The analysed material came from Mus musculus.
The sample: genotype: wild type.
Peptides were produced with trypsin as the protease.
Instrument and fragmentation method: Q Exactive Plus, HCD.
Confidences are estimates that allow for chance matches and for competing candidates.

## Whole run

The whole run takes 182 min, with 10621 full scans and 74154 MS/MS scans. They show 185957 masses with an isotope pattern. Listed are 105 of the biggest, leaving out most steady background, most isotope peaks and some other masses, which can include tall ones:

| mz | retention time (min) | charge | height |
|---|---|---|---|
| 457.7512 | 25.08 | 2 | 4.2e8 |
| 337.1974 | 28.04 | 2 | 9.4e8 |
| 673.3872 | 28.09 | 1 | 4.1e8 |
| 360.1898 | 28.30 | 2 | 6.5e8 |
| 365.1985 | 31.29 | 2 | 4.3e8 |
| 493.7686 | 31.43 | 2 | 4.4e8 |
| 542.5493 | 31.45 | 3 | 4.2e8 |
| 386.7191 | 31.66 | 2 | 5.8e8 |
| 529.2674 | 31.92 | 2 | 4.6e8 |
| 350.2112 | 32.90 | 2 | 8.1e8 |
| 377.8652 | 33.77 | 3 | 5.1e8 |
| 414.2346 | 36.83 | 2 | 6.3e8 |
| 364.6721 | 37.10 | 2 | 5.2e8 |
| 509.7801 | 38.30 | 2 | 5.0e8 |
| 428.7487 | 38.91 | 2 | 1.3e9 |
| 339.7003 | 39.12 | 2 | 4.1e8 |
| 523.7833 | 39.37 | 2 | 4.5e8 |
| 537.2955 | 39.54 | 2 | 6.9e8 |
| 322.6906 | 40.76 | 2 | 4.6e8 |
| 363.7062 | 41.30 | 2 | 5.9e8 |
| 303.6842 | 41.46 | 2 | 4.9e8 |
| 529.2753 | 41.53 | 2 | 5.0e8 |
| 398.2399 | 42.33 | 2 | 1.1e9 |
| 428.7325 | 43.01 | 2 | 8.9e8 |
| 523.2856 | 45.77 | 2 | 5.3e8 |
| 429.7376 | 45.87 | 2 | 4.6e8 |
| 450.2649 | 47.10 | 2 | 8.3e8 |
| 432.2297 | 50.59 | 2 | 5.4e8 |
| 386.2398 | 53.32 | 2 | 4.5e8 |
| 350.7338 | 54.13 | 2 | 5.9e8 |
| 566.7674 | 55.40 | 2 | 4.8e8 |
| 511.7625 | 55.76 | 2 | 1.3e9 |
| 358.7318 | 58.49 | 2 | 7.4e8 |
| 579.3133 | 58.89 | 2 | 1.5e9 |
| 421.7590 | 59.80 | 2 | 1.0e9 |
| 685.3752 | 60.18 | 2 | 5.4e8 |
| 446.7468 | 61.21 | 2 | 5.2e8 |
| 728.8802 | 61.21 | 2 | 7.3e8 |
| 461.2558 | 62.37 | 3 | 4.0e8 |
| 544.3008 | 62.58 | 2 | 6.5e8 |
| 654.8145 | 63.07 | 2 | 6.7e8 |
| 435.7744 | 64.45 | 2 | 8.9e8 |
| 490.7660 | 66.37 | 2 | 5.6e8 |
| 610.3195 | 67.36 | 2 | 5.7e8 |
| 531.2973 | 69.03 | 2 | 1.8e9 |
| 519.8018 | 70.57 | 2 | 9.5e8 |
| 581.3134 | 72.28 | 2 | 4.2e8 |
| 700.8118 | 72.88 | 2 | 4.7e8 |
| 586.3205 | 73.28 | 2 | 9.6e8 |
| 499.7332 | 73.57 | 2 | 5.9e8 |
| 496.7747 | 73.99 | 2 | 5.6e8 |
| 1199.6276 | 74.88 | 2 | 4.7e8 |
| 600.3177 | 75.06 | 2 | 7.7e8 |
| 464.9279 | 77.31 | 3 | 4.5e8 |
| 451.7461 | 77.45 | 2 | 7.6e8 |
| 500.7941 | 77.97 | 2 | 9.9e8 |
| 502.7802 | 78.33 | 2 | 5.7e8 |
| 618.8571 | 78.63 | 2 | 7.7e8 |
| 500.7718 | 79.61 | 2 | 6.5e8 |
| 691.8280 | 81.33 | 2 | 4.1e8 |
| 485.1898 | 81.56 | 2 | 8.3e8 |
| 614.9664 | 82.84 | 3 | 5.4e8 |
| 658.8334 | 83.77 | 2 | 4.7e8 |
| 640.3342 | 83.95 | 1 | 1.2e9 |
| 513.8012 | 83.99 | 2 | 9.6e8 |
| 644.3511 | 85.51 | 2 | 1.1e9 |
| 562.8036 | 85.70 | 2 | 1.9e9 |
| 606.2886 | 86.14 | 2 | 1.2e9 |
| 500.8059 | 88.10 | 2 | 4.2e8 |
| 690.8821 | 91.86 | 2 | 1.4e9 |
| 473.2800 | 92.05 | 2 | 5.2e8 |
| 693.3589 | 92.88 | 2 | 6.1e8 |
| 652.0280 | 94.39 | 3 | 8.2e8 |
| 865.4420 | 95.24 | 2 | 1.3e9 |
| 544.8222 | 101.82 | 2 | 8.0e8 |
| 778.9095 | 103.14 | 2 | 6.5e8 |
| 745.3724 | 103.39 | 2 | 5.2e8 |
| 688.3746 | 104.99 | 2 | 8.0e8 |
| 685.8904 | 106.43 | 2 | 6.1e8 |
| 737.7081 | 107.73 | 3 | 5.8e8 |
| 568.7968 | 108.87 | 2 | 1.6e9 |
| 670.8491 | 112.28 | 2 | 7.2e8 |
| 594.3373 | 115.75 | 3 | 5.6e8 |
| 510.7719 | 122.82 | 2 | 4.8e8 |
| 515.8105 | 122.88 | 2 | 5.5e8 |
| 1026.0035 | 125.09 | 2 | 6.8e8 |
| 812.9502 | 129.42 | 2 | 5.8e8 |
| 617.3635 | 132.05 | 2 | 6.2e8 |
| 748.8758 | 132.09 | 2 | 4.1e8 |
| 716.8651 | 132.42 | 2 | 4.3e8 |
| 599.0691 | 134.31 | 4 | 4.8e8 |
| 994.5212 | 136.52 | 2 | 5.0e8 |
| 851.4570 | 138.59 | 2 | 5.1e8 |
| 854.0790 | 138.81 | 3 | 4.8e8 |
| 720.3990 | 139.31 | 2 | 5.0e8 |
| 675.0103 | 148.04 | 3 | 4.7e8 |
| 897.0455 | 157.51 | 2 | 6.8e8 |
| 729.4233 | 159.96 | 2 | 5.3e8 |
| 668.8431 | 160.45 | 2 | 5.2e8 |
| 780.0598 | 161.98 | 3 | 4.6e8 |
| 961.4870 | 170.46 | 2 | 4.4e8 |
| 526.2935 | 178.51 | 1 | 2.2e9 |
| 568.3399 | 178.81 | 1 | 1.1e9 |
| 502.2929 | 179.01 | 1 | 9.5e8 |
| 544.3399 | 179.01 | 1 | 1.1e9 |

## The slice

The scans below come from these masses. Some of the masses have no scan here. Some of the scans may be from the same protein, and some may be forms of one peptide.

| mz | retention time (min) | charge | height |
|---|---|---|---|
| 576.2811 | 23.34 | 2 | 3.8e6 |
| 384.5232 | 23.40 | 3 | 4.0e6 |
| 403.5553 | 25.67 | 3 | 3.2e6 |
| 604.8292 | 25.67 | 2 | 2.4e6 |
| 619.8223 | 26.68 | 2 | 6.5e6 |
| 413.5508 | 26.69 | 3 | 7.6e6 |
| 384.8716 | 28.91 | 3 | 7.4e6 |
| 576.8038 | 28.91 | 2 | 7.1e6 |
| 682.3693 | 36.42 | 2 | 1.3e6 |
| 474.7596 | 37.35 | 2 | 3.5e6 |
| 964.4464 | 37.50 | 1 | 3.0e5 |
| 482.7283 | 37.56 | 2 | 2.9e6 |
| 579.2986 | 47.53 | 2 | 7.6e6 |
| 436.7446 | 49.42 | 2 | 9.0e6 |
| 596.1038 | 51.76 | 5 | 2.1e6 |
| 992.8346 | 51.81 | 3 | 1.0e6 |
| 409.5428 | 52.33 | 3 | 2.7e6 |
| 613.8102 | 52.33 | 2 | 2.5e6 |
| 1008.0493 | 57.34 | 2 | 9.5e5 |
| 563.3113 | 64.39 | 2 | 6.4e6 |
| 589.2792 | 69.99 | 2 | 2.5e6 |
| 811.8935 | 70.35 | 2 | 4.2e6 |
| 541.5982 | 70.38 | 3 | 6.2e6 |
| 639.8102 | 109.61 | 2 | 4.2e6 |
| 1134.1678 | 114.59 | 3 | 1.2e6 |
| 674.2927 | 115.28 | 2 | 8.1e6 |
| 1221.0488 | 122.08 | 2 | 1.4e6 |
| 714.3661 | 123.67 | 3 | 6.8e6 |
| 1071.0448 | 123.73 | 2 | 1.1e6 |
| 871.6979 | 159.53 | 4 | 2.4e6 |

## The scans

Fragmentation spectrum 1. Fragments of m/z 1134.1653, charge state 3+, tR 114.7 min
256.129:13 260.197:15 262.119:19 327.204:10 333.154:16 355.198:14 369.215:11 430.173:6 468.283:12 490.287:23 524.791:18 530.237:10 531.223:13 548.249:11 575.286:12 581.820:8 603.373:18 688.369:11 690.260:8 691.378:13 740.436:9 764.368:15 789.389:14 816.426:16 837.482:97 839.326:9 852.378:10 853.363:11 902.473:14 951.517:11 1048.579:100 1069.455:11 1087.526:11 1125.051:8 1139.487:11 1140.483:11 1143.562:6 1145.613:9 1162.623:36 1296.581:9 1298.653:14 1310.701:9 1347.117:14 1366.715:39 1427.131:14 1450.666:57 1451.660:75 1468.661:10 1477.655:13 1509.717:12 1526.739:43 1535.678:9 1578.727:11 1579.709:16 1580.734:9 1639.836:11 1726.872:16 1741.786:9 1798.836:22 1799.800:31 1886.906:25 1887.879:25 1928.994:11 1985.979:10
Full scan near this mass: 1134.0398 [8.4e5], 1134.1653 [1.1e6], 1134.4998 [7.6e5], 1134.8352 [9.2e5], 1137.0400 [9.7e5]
Best hit: ANFNTC[Carbamidomethyl]TEC[Carbamidomethyl]Q[Deamidated]STVC[Carbamidomethyl]SLC[Carbamidomethyl]GFNPNPHLTEIK (95%)
Protein: Protein piccolo (Pclo, Q9QYX7)
Assignments:
260.197 y2 +IK
490.287 y4 +TE
603.373 y5 +L
740.436 y6 +H
837.482 y7 +P
951.517 y8 +N
1048.579 y9 +P
524.791 y9^2
1162.623 y10 +N
581.820 y10^2
1366.715 y12 +GF
1526.739 y13 +C[Carbamidomethyl]
1639.836 y14 +L
1726.872 y15 +S
1886.906 y16 +C[Carbamidomethyl]
1985.979 y17 +V
1087.526 y19^2 +ST
1296.581 y22^2 +EC[Carbamidomethyl]Q[Deamidated]
1347.117 y23^2 +T
1427.131 y24^2 +C[Carbamidomethyl]
1477.655 y25^2 +T
333.154 b3 +ANF
548.249 b5 +NT
1145.613 y10-NH3
1509.717 y13-NH3
1468.661 y25-H2O^2
430.173 b4-NH3
530.237 b5-H2O
531.223 b5-NH3
690.260 b6-H2O
262.119 internal NF
691.378 internal PHLTEI

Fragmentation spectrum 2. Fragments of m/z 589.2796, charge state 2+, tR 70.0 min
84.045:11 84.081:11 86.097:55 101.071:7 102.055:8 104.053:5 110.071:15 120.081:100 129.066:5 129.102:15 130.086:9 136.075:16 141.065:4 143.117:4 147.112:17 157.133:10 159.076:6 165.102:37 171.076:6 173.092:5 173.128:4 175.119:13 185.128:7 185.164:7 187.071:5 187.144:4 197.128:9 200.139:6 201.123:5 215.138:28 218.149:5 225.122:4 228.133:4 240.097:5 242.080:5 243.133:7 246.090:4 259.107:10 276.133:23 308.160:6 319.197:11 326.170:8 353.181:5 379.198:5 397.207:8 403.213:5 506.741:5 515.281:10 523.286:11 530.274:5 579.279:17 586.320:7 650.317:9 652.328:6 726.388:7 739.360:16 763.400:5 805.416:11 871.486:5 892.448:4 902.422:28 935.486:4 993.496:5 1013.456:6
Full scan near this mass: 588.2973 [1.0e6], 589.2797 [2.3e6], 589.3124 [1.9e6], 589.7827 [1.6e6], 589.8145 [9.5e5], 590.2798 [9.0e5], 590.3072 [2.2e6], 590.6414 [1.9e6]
Best hit: FQYSEGFTAK (99%)
Protein: Protein piccolo (Pclo, Q9QYX7)
Assignments:
147.112 y1 +K
218.149 y2 +A
319.197 y3 +T
523.286 y5 +GF
652.328 y6 +E
739.360 y7 +S
902.422 y8 +Y
276.133 b2 +FQ
129.102 y1-H2O
130.086 y1-NH3
200.139 y2-H2O
201.123 y2-NH3
506.741 y9-H2O^2
259.107 b2-NH3
84.045 Imm-E-H2O
84.081 Imm-K-NH3
101.071 Imm-Q
102.055 Imm-E
120.081 Imm-F
136.075 Imm-Y

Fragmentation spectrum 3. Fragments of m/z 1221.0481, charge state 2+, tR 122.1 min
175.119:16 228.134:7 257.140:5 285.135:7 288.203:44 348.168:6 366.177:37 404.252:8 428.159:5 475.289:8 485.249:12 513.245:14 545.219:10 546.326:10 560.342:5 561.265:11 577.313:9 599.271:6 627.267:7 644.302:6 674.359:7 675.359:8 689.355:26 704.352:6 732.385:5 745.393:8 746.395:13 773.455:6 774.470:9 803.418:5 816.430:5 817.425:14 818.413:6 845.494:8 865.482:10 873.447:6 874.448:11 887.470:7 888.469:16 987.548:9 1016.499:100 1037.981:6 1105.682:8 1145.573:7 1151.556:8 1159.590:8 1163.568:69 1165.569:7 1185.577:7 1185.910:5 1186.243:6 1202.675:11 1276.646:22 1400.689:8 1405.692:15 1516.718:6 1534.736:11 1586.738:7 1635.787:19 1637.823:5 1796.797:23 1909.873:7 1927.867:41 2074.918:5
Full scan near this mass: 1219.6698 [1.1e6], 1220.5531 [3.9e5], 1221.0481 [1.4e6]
Best hit: IDHFPEDADYEQDTAEYLLR at M+1 (90%)
Protein: Voltage-dependent calcium channel gamma-3 subunit (Cacng3, Q9JJV5)
Assignments:
175.119 y1 +R
288.203 y2 +L
865.482 y7
1400.689 y11
1586.738 y13 +AD
1927.867 y16 +PED
2074.918 y17 +F
1037.981 y17^2
366.177 b3 +IDH
513.245 b4 +F
1909.873 y16-H2O
348.168 b3-H2O
485.249 a4

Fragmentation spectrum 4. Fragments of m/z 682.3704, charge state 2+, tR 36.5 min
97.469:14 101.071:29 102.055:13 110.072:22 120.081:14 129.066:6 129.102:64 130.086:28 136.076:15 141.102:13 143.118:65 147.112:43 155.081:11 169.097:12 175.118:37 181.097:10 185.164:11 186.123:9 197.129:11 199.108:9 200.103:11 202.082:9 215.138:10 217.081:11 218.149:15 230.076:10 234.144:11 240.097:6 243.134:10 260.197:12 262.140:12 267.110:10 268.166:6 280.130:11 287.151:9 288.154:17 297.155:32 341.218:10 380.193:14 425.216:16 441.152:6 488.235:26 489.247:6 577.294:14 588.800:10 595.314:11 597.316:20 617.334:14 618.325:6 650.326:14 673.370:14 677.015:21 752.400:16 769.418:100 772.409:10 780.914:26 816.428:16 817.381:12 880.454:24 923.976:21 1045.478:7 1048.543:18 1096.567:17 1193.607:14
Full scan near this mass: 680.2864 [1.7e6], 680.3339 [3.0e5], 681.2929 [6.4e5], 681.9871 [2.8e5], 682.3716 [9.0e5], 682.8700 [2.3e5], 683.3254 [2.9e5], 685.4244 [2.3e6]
Best hit: [Carbamidomethyl]-LPAQQPGPQTAAK (40%); else something unlisted (60%)
Protein: Protein piccolo (Pclo, Q9QYX7), if the peptide is right
Assignments:
147.112 y1 +K
218.149 y2 +A
769.418 y8
1096.567 y11 +AQQ
597.316 y12^2 +P
268.166 b2 +[Carbamidomethyl]-LP
595.314 b5 +AQQ
129.102 y1-H2O
130.086 y1-NH3
752.400 y8-NH3
880.454 y9-NH3
588.800 y12-NH3^2
143.118 a1
673.370 prec-H2O^2
297.155 internal PAQ
380.193 internal QPGP
425.216 internal PAQQ
101.071 Imm-Q

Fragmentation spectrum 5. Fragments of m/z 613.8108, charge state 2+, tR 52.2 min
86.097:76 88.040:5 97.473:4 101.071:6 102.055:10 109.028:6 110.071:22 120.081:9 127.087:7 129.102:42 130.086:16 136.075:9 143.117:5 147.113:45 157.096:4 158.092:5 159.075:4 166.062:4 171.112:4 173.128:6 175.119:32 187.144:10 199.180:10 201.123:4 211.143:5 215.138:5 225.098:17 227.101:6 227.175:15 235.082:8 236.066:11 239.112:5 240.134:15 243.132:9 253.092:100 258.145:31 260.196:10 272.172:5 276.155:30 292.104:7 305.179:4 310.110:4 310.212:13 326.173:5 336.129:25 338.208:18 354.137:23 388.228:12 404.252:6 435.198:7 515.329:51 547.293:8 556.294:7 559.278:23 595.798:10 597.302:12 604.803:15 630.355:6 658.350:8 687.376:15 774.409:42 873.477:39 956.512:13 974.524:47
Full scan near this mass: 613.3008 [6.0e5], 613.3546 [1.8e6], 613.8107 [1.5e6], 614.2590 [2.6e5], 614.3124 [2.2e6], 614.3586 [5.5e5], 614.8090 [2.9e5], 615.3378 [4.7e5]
Best hit: DHTVSGN[Deamidated]GLGIR (99%)
Protein: Protein piccolo (Pclo, Q9QYX7)
Assignments:
175.119 y1 +R
515.329 y5
630.355 y6 +N[Deamidated]
687.376 y7 +G
774.409 y8 +S
873.477 y9 +V
974.524 y10 +T
556.294 y11^2 +H
253.092 b2 +DH
354.137 b3 +T
158.092 y1-NH3
956.512 y10-H2O
547.293 y11-H2O^2
235.082 b2-H2O
336.129 b3-H2O
435.198 b4-H2O
88.040 a1
225.098 a2
604.803 prec-H2O^2
143.117 internal GL-CO
171.112 internal GL
173.128 internal TV-CO
201.123 internal TV
239.112 internal HT
86.097 Imm-L/I
110.071 Imm-H

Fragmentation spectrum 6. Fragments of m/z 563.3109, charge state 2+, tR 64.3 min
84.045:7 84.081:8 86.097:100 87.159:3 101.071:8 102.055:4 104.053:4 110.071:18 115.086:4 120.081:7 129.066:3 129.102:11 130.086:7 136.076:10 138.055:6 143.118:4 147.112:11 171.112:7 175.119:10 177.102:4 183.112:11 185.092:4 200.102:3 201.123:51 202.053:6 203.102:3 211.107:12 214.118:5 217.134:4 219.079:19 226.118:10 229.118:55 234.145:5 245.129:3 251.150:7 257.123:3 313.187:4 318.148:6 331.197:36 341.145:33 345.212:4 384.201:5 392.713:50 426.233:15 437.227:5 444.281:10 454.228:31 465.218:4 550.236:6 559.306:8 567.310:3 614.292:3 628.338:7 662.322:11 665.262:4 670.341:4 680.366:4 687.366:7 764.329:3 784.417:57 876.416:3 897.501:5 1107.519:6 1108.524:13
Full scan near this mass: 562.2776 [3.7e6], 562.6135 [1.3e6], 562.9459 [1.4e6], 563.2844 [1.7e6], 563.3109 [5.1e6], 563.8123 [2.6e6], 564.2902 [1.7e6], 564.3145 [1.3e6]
Best hit: EVIPQDIPSK (99%)
Protein: Protein piccolo (Pclo, Q9QYX7)
Assignments:
147.112 y1 +K
234.145 y2 +S
331.197 y3 +P
444.281 y4 +I
559.306 y5 +D
687.366 y6 +Q
784.417 y7 +P
392.713 y7^2
897.501 y8 +I
229.118 b2 +EV
567.310 b5 +IPQ
129.102 y1-H2O
130.086 y1-NH3
313.187 y3-H2O
670.341 y6-NH3
384.201 y7-NH3^2
211.107 b2-H2O
102.055 a1
201.123 a2
185.092 internal PS
226.118 internal PQ
341.145 internal PQD
454.228 internal IPQD
84.045 Imm-E-H2O
84.081 Imm-K-NH3
86.097 Imm-L/I
101.071 Imm-Q

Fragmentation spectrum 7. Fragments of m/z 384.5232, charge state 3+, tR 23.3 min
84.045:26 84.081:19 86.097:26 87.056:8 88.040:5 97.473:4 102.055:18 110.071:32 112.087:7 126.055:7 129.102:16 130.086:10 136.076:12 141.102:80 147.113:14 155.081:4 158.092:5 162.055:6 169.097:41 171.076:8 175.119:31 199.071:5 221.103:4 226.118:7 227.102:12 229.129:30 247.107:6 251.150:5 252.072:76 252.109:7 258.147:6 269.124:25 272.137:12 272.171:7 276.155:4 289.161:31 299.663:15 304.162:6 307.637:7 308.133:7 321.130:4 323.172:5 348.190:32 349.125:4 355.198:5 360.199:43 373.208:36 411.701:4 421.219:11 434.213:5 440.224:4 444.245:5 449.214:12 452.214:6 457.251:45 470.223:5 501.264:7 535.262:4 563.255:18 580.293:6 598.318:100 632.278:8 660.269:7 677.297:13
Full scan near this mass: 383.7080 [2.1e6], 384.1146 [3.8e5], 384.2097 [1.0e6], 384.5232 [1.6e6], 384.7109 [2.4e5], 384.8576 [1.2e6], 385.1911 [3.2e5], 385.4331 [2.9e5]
Best hit: ESLHNNPANR (99%)
Protein: Voltage-dependent calcium channel gamma-3 subunit (Cacng3, Q9JJV5)
Assignments:
175.119 y1 +R
289.161 y2 +N
360.199 y3 +A
457.251 y4 +P
229.129 y4^2
411.701 y7^2 +HNN
158.092 y1-NH3
272.137 y2-NH3
440.224 y4-NH3
199.071 b2-H2O
449.214 b4-H2O
563.255 b5-H2O
677.297 b6-H2O
102.055 a1
84.045 Imm-E-H2O
86.097 Imm-L/I
87.056 Imm-N
110.071 Imm-H
112.087 Imm-R-NH3

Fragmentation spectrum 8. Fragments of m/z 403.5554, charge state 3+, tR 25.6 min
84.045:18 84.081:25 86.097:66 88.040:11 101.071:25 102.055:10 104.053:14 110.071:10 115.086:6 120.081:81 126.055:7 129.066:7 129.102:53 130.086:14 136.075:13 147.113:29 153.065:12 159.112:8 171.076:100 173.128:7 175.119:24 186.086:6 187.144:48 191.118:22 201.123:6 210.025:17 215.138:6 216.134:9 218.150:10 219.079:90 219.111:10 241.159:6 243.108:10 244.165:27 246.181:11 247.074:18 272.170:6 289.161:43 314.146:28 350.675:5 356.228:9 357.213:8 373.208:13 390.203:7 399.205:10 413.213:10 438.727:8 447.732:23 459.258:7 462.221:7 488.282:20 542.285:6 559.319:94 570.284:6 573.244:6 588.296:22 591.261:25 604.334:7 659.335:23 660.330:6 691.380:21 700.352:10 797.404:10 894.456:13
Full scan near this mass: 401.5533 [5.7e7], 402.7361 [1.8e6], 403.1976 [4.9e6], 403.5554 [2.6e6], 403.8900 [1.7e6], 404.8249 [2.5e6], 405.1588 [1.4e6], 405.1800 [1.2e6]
Best hit: VSKPPPTEPEK (90%)
Protein: Protein piccolo (Pclo, Q9QYX7)
Assignments:
147.113 y1 +K
373.208 y3 +PE
700.352 y6 +PTE
797.404 y7 +P
399.205 y7^2
894.456 y8 +P
447.732 y8^2
129.102 y1-H2O
130.086 y1-NH3
390.203 y7-H2O^2
438.727 y8-H2O^2
159.112 a2
84.045 Imm-E-H2O
84.081 Imm-K-NH3
102.055 Imm-E

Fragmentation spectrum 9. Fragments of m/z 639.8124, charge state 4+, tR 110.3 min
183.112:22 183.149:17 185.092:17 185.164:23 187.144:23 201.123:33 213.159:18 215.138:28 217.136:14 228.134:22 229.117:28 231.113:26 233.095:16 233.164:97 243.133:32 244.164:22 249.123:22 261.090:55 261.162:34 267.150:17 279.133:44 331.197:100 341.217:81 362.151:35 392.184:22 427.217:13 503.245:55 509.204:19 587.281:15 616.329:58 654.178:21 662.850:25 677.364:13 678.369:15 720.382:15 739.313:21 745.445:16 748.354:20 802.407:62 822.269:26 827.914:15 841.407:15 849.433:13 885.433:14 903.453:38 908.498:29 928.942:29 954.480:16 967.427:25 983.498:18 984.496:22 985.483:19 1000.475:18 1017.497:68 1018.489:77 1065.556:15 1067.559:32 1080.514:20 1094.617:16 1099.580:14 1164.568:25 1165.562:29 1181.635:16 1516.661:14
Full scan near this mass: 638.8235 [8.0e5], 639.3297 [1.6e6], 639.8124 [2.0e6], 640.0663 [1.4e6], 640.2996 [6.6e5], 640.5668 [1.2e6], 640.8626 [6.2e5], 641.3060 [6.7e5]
Best hit: LDLNMLSDSENPQHLELHEPPK (90%)
Protein: Protein piccolo (Pclo, Q9QYX7)
Assignments:
244.164 y2 +PK
341.217 y3 +P
849.433 y7
1099.580 y9 +HL
662.850 y11^2 +PQ
827.914 y14^2 +SEN
885.433 y15^2 +D
928.942 y16^2 +S
985.483 y17^2 +L
1164.568 y20^2 +LNM
229.117 b2 +LD
587.281 b5 +LNM
201.123 a2

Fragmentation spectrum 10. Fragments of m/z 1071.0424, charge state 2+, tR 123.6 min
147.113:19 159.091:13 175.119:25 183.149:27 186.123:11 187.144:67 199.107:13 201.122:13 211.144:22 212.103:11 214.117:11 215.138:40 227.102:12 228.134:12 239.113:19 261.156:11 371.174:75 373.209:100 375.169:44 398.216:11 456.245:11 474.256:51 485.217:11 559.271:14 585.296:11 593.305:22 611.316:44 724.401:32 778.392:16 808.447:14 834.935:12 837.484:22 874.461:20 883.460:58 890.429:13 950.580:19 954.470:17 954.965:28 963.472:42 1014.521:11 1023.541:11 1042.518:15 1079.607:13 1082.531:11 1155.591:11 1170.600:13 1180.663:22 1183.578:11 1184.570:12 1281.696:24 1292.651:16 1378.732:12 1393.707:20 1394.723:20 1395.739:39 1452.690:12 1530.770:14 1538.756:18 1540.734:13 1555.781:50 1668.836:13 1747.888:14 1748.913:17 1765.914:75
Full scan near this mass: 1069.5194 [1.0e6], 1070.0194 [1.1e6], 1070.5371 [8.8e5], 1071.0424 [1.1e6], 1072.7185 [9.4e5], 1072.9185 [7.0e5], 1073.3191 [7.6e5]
Best hit: TIC[Carbamidomethyl]PLC[Carbamidomethyl]NTTELLLHTPEK at M+1 (99%)
Protein: Protein piccolo (Pclo, Q9QYX7)
Assignments:
147.113 y1 +K
373.209 y3 +PE
474.256 y4 +T
611.316 y5 +H
724.401 y6 +L
837.484 y7 +L
950.580 y8 +L
1079.607 y9 +E
1180.663 y10 +T
1281.696 y11 +T
1395.739 y12 +N
1555.781 y13 +C[Carbamidomethyl]
778.392 y13^2
1668.836 y14 +L
834.935 y14^2
1765.914 y15 +P
883.460 y15^2
963.472 y16^2 +C[Carbamidomethyl]
215.138 b2 +TI
375.169 b3 +C[Carbamidomethyl]
585.296 b5 +PL
456.245 y4-H2O
593.305 y5-H2O
1378.732 y12-NH3
1538.756 y13-NH3
1747.888 y15-H2O
1748.913 y15-NH3
874.461 y15-H2O^2
954.470 y16-H2O^2
954.965 y16-NH3^2
187.144 a2
183.149 internal PL-CO
199.107 internal TP
211.144 internal PL
227.102 internal PE
239.113 internal HT
371.174 internal IC[Carbamidomethyl]P
485.217 internal PLC[Carbamidomethyl]N

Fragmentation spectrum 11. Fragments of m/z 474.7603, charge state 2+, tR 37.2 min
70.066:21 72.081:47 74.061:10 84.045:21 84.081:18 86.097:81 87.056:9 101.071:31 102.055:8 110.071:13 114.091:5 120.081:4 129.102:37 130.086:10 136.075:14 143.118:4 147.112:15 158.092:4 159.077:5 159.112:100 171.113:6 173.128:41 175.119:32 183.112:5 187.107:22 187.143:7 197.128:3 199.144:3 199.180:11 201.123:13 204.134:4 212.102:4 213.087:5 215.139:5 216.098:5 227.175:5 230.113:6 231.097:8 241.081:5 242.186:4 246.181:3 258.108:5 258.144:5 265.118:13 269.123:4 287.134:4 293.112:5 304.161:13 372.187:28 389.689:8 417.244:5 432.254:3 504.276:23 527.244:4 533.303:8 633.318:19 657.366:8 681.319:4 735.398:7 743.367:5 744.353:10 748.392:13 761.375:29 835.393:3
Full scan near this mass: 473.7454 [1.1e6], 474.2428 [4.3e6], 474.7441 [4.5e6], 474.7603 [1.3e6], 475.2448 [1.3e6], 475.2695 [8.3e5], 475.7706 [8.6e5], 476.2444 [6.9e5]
Best hit: SISQTVTGR (55%); else something unlisted (45%)
Protein: Protein piccolo (Pclo, Q9QYX7), if the peptide is right
Assignments:
175.119 y1 +R
432.254 y4 +VTG
533.303 y5 +T
748.392 y7 +SQ
201.123 b2 +SI
158.092 y1-NH3
183.112 b2-H2O
173.128 a2
258.144 internal VTG
72.081 Imm-V
74.061 Imm-T
84.045 Imm-Q-NH3
86.097 Imm-L/I
101.071 Imm-Q

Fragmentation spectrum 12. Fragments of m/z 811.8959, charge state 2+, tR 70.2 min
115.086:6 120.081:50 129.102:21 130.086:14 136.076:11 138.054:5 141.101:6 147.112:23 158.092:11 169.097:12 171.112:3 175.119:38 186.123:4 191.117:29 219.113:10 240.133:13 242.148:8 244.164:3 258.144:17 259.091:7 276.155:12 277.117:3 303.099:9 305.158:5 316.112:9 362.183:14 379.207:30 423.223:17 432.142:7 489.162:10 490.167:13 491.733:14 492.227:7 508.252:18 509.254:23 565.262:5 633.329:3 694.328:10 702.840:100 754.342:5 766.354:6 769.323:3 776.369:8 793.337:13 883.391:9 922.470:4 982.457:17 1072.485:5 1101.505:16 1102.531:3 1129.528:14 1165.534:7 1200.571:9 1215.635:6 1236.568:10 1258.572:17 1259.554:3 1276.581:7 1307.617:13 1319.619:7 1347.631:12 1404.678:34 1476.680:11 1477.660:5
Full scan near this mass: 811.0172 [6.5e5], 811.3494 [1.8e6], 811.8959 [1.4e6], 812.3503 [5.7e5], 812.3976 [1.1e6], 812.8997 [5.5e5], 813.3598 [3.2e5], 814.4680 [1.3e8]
Best hit: AFPAANERDEVFEK (99%)
Protein: Protein piccolo (Pclo, Q9QYX7)
Assignments:
147.112 y1 +K
276.155 y2 +E
423.223 y3 +F
766.354 y6 +DEV
922.470 y7 +R
1165.534 y9 +NE
1236.568 y10 +A
1307.617 y11 +A
1404.678 y12 +P
702.840 y12^2
776.369 y13^2 +F
219.113 b2 +AF
1101.505 b10
1200.571 b11 +V
1347.631 b12 +F
1476.680 b13 +E
129.102 y1-H2O
130.086 y1-NH3
258.144 y2-H2O
633.329 y5-H2O
694.328 y12-NH3^2
191.117 a2
141.101 internal PA-CO
169.097 internal PA
240.133 internal PAA
277.117 internal FE
120.081 Imm-F

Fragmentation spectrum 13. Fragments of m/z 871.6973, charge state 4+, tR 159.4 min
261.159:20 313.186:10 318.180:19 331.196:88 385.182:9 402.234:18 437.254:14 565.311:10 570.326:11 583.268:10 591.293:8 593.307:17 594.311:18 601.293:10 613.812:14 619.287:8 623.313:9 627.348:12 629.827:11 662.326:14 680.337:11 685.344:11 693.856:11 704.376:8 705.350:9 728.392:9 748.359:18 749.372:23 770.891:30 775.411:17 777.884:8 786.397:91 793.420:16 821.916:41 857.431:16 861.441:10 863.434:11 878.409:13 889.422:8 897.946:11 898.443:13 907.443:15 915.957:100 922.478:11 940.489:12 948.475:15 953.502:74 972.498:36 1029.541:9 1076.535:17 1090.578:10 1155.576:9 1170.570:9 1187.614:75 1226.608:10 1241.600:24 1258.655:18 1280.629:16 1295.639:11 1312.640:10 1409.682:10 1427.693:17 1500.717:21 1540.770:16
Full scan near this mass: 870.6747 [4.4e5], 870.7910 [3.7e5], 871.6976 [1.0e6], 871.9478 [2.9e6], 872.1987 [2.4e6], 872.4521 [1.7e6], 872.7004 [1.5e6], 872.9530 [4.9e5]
Best hit: LFGFGASIFSQASNLISTAGQQAPHPQTGPAAPSK (99%)
Protein: Protein piccolo (Pclo, Q9QYX7)
Assignments:
331.196 y3 +PSK
402.234 y4 +A
570.326 y6 +PA
627.348 y7 +G
728.392 y8 +T
953.502 y10 +PQ
1187.614 y12 +PH
594.311 y12^2
1258.655 y13 +A
629.827 y13^2
693.856 y14^2 +Q
786.397 y16^2 +GQ
821.916 y17^2 +A
915.957 y19^2 +ST
972.498 y20^2 +I
261.159 b2 +LF
318.180 b3 +G
593.307 b6 +FGA
680.337 b7 +S
793.420 b8 +I
940.489 b9 +F
1155.576 b11 +SQ
1226.608 b12 +A
1427.693 b14 +SN
1540.770 b15 +L
313.186 y3-H2O
685.344 y14-NH3^2
749.372 y15-NH3^2
777.884 y16-NH3^2
863.434 y18-H2O^2
907.443 y19-NH3^2
662.326 b7-H2O
775.411 b8-H2O
922.478 b9-H2O
1295.639 b13-H2O
1409.682 b14-H2O
565.311 a6
385.182 internal AGQQ

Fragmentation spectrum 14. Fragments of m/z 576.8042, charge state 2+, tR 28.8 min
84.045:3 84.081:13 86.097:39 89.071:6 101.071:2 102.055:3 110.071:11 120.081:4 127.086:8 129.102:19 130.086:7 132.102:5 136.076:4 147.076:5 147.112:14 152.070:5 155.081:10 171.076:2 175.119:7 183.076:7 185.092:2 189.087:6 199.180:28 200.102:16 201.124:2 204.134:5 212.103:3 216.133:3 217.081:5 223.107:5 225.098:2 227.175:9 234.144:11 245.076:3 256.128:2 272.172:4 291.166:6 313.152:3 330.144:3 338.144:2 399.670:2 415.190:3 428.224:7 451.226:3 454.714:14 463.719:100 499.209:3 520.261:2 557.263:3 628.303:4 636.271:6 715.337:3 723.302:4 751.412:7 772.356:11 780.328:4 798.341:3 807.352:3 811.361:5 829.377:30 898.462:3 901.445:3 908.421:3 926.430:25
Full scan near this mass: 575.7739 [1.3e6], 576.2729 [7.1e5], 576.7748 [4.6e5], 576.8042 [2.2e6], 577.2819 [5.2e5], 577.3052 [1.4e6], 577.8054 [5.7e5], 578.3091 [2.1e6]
Best hit: ILPGGSAEHSGK (99%)
Protein: Protein piccolo (Pclo, Q9QYX7)
Assignments:
147.112 y1 +K
204.134 y2 +G
291.166 y3 +S
428.224 y4 +H
557.263 y5 +E
628.303 y6 +A
715.337 y7 +S
772.356 y8 +G
829.377 y9 +G
415.190 y9^2
926.430 y10 +P
463.719 y10^2
520.261 y11^2 +L
227.175 b2 +IL
129.102 y1-H2O
130.086 y1-NH3
811.361 y9-H2O
908.421 y10-H2O
454.714 y10-H2O^2
199.180 a2
127.086 internal PG-CO
155.081 internal PG
212.103 internal PGG
225.098 internal HS
338.144 internal AEH
84.045 Imm-E-H2O
84.081 Imm-K-NH3
86.097 Imm-L/I
102.055 Imm-E
110.071 Imm-H

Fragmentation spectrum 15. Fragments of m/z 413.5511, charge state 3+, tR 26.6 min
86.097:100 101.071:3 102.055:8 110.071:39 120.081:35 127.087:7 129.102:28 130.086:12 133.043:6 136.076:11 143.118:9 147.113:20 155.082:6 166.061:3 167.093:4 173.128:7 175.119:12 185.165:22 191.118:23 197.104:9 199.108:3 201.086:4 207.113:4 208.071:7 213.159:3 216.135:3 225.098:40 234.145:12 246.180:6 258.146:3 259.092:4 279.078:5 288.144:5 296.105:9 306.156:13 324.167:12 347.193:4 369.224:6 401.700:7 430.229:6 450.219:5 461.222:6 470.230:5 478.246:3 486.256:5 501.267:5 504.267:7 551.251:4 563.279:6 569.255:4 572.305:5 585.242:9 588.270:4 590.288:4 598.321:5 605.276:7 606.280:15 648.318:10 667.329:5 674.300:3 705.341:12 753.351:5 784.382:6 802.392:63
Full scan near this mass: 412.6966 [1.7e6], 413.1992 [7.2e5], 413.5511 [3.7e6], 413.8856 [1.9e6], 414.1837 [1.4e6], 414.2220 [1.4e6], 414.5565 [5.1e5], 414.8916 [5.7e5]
Best hit: IVSHPGPTSESK (99%)
Protein: Protein piccolo (Pclo, Q9QYX7)
Assignments:
147.113 y1 +K
234.145 y2 +S
450.219 y4 +SE
648.318 y6 +PT
705.341 y7 +G
802.392 y8 +P
401.700 y8^2
470.230 y9^2 +H
563.279 y11^2 +VS
213.159 b2 +IV
129.102 y1-H2O
130.086 y1-NH3
216.135 y2-H2O
784.382 y8-H2O
461.222 y9-H2O^2
185.165 a2
127.087 internal PG-CO
155.082 internal PG
197.104 internal SH-CO
199.108 internal PT
225.098 internal SH
306.156 internal VSH-H2O
324.167 internal VSH
569.255 internal PGPTSE
86.097 Imm-L/I
102.055 Imm-E
110.071 Imm-H

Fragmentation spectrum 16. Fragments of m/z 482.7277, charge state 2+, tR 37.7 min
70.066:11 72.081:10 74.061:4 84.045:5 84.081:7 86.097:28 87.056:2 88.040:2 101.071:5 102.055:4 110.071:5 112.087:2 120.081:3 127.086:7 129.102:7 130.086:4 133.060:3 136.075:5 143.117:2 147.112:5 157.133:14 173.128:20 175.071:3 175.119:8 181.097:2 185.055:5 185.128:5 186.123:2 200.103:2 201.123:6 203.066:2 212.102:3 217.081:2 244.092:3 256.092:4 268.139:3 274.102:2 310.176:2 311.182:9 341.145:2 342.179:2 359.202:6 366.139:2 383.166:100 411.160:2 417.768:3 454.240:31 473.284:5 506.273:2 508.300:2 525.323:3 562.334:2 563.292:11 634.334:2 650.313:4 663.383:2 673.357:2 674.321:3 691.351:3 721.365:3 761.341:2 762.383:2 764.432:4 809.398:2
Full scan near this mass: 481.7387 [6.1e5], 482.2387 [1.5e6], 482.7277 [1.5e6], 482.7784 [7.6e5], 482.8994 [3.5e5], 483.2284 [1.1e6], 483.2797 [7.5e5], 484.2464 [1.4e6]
Best hit: DSAQGFPSR (99%)
Protein: Protein piccolo (Pclo, Q9QYX7)
Assignments:
175.119 y1 +R
359.202 y3 +PS
506.273 y4 +F
563.292 y5 +G
691.351 y6 +Q
762.383 y7 +A
203.066 b2 +DS
274.102 b3 +A
342.179 y3-NH3
674.321 y6-NH3
185.055 b2-H2O
256.092 b3-H2O
88.040 a1
175.071 a2
70.066 Imm-P
84.045 Imm-Q-NH3
101.071 Imm-Q
112.087 Imm-R-NH3
120.081 Imm-F

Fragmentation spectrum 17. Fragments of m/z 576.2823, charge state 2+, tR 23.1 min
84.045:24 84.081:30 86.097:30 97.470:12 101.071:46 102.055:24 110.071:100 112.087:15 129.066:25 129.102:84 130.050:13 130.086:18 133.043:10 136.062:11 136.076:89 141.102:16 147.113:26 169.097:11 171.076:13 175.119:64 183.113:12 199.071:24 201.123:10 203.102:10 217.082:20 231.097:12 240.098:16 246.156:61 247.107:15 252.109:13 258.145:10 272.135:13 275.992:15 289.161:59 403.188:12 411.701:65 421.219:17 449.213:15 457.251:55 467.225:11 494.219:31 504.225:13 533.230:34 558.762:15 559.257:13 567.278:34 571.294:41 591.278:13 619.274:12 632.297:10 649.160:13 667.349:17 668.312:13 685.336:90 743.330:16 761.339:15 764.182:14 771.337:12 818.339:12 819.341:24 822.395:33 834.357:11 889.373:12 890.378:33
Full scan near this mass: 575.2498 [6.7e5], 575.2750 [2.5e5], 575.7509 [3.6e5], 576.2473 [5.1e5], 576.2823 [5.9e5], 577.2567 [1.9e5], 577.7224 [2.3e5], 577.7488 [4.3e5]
The same neutral mass as scan 7, in a different charge state and at about the same time. Recurring here: scan 7's y1, y2, y4 and y7^2.
Best hit: ESLHNNPANR (99%)
Protein: Voltage-dependent calcium channel gamma-3 subunit (Cacng3, Q9JJV5)
Assignments:
175.119 y1 +R
289.161 y2 +N
457.251 y4 +PA
571.294 y5 +N
685.336 y6 +N
822.395 y7 +H
411.701 y7^2
217.082 b2 +ES
467.225 b4 +LH
272.135 y2-NH3
668.312 y6-NH3
403.188 y7-NH3^2
199.071 b2-H2O
449.213 b4-H2O
102.055 a1
567.278 prec-H2O^2
141.102 internal PA-CO
169.097 internal PA
183.113 internal SL-H2O
201.123 internal SL
252.109 internal HN
84.045 Imm-E-H2O
86.097 Imm-L/I
110.071 Imm-H
112.087 Imm-R-NH3

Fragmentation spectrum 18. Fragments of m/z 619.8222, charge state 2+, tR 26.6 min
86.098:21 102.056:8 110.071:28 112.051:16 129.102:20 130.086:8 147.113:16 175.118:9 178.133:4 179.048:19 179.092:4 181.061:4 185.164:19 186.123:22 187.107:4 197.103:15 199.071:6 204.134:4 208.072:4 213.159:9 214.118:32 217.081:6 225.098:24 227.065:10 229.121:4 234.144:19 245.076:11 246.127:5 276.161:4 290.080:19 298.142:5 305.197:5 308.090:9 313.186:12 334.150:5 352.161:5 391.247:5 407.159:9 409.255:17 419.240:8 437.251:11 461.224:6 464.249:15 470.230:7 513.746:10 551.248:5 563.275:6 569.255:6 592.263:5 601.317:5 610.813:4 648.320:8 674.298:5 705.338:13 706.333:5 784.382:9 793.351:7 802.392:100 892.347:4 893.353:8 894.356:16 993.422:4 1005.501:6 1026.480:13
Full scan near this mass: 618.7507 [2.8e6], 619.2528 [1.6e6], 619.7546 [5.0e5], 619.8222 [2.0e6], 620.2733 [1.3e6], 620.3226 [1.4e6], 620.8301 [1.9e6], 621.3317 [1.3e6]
Same neutral mass as scan 15, at another charge and at about the same time. Recurring here: that scan's b2, y1, y2, y6, y7, y8, y9^2 and y11^2.
Best hit: IVSHPGPTSESK (99%)
Protein: Protein piccolo (Pclo, Q9QYX7)
Assignments:
147.113 y1 +K
234.144 y2 +S
648.320 y6
705.338 y7 +G
802.392 y8 +P
470.230 y9^2 +H
1026.480 y10 +S
513.746 y10^2
563.275 y11^2 +V
213.159 b2 +IV
437.251 b4 +SH
1005.501 b10
129.102 y1-H2O
130.086 y1-NH3
784.382 y8-H2O
461.224 y9-H2O^2
419.240 b4-H2O
185.164 a2
409.255 a4
610.813 prec-H2O^2
187.107 internal VS
197.103 internal SH-CO
199.071 internal SE-H2O
217.081 internal SE
225.098 internal SH
569.255 internal PGPTSE
86.098 Imm-L/I
102.056 Imm-E
110.071 Imm-H

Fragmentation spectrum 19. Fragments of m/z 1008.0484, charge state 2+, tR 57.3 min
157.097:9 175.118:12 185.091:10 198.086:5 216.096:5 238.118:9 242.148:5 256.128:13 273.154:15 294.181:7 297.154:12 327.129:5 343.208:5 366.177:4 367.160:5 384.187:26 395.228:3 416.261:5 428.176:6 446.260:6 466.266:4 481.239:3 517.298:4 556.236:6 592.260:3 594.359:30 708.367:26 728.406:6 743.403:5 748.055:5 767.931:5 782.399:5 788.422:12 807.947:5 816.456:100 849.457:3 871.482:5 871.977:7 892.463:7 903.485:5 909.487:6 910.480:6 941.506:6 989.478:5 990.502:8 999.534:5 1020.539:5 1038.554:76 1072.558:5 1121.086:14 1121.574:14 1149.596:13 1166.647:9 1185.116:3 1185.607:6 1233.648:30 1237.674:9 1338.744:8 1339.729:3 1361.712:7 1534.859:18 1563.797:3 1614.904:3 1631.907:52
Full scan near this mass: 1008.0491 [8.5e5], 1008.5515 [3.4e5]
Best hit: SPAQPPVTAKPPAQQAGLEK (99%)
Protein: Protein piccolo (Pclo, Q9QYX7)
Assignments:
446.260 y4
517.298 y5 +A
941.506 y9
1038.554 y10 +P
1166.647 y11 +K
1237.674 y12 +A
1338.744 y13 +T
1534.859 y15 +PV
767.931 y15^2
1631.907 y16 +P
816.456 y16^2
185.091 b2 +SP
256.128 b3 +A
384.187 b4 +Q
481.239 b5 +P
1020.539 y10-H2O
807.947 y16-NH3^2
871.482 y17-H2O^2
871.977 y17-NH3^2
238.118 b3-H2O
366.177 b4-H2O
367.160 b4-NH3
157.097 a2
999.534 prec-NH3^2
242.148 internal AGL
294.181 internal PPV
297.154 internal PAQ
395.228 internal PPVT
466.266 internal PPVTA
594.359 internal PPVTAK

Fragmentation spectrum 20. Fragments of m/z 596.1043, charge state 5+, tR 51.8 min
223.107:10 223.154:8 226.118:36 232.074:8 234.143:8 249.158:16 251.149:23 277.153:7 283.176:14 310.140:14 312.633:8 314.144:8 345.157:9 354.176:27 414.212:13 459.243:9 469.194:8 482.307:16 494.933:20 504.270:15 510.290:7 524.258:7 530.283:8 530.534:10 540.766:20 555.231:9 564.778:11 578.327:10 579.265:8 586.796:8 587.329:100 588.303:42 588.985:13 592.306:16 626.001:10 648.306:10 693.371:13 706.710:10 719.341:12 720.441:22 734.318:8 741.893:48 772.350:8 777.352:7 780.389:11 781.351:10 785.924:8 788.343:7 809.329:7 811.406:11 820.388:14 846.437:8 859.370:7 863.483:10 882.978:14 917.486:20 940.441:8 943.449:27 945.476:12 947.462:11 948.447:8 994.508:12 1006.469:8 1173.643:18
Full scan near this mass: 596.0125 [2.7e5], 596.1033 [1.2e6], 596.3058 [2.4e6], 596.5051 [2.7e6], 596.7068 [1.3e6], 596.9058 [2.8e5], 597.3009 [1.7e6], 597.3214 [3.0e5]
Best hit: QELDSSQAPQQPGKPPDPGRPPQHGLSK (90%)
Protein: Protein piccolo (Pclo, Q9QYX7)
Assignments:
234.143 y2 +SK
863.483 y8
510.290 y9^2 +R
1173.643 y11 +PG
587.329 y11^2
693.371 y13^2 +PD
741.893 y14^2 +P
494.933 y14^3
882.978 y17^2 +PGK
588.985 y17^3
706.710 y20^3 +PQQ
788.343 b7
859.370 b8 +A
846.437 y8-NH3
530.283 y10-NH3^2
578.327 y11-H2O^2
469.194 b4-NH3
555.231 b5-H2O
283.176 internal PGK
310.140 internal PPD
354.176 internal PQQ
592.306 internal PGKPPD

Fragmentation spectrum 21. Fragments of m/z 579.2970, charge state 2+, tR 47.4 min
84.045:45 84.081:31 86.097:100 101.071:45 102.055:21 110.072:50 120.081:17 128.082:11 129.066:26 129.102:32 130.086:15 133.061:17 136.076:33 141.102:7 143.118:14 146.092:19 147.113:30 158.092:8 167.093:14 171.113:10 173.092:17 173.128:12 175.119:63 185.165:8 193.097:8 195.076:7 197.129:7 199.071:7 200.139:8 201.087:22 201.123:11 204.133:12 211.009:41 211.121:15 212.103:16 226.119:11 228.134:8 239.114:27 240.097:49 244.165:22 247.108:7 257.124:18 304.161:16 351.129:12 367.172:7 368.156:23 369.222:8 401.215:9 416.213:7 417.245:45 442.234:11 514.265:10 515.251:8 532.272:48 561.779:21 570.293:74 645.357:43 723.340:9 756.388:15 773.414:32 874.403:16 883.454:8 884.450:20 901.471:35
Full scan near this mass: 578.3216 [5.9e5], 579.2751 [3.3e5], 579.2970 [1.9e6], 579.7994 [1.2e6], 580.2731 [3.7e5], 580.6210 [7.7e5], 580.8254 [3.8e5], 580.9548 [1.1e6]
Best hit: QQQQLDLER (99%)
Protein: Protein piccolo (Pclo, Q9QYX7)
Assignments:
175.119 y1 +R
304.161 y2 +E
417.245 y3 +L
532.272 y4 +D
645.357 y5 +L
773.414 y6 +Q
901.471 y7 +Q
257.124 b2 +QQ
158.092 y1-NH3
514.265 y4-H2O
515.251 y4-NH3
756.388 y6-NH3
883.454 y7-H2O
884.450 y7-NH3
442.234 y7-H2O^2
239.114 b2-H2O
240.097 b2-NH3
367.172 b3-H2O
368.156 b3-NH3
723.340 b6-H2O
101.071 a1
570.293 prec-H2O^2
84.045 Imm-E-H2O
86.097 Imm-L/I
102.055 Imm-E

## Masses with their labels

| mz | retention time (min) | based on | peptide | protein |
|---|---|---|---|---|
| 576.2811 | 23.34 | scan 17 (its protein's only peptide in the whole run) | ESLHNNPANR | Cacng3 (rests on one peptide) |
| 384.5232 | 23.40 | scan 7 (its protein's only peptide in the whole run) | ESLHNNPANR | Cacng3 (rests on one peptide) |
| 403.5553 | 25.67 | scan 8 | VSKPPPTEPEK | Pclo |
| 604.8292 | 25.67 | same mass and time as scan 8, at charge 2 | VSKPPPTEPEK | Pclo |
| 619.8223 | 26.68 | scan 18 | IVSHPGPTSESK | Pclo |
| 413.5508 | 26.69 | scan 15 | IVSHPGPTSESK | Pclo |
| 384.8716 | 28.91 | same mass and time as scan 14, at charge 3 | ILPGGSAEHSGK | Pclo |
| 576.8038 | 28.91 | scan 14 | ILPGGSAEHSGK | Pclo |
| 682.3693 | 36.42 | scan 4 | [Carbamidomethyl]-LPAQQPGPQTAAK (only a guess) | Pclo, if the peptide is right |
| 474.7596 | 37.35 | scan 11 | SISQTVTGR (uncertain) | Pclo, if the peptide is right |
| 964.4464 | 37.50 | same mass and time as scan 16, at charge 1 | DSAQGFPSR | Pclo |
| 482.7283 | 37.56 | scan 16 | DSAQGFPSR | Pclo |
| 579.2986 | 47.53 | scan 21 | QQQQLDLER | Pclo |
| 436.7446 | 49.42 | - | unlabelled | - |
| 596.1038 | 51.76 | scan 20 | QELDSSQAPQQPGKPPDPGRPPQHGLSK | Pclo |
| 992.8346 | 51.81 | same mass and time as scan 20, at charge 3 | QELDSSQAPQQPGKPPDPGRPPQHGLSK | Pclo |
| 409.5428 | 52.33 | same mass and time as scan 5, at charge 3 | DHTVSGN[Deamidated]GLGIR | Pclo |
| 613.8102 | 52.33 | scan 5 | DHTVSGN[Deamidated]GLGIR | Pclo |
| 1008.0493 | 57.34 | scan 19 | SPAQPPVTAKPPAQQAGLEK | Pclo |
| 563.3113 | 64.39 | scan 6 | EVIPQDIPSK | Pclo |
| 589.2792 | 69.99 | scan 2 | FQYSEGFTAK | Pclo |
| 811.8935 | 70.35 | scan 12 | AFPAANERDEVFEK | Pclo |
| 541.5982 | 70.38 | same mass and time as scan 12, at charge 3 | AFPAANERDEVFEK | Pclo |
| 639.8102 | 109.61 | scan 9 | LDLNMLSDSENPQHLELHEPPK | Pclo |
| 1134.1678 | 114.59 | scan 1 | ANFNTC[Carbamidomethyl]TEC[Carbamidomethyl]Q[Deamidated]STVC[Carbamidomethyl]SLC[Carbamidomethyl]GFNPNPHLTEIK | Pclo |
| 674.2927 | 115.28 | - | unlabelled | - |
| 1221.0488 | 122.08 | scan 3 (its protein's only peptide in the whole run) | IDHFPEDADYEQDTAEYLLR at M+1 | Cacng3 (rests on one peptide) |
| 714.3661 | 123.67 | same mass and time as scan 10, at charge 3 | TIC[Carbamidomethyl]PLC[Carbamidomethyl]NTTELLLHTPEK at M+1 | Pclo |
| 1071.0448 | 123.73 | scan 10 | TIC[Carbamidomethyl]PLC[Carbamidomethyl]NTTELLLHTPEK at M+1 | Pclo |
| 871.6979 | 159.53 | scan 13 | LFGFGASIFSQASNLISTAGQQAPHPQTGPAAPSK | Pclo |

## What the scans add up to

- Scans 1, 2, 5, 6, 8, 9, 10, 12, 13, 14, 15, 16, 18, 19, 20 and 21: 15 peptides of Protein piccolo (Pclo, Q9QYX7). These scans cover residues 82-109, 225-234, 299-318, 530-576, 773-784, 869-903, 970-980, 1417-1425, 1865-1878, 3139-3147, 3627-3636, 4433-4444, 4465-4476 and 4516-4537 of its 5068 residues. Scans 4 and 11 may belong here too.
- Scans 3, 7 and 17: 2 peptides of Voltage-dependent calcium channel gamma-3 subunit (Cacng3, Q9JJV5). These scans cover residues 80-99 and 301-310 of its 315 residues.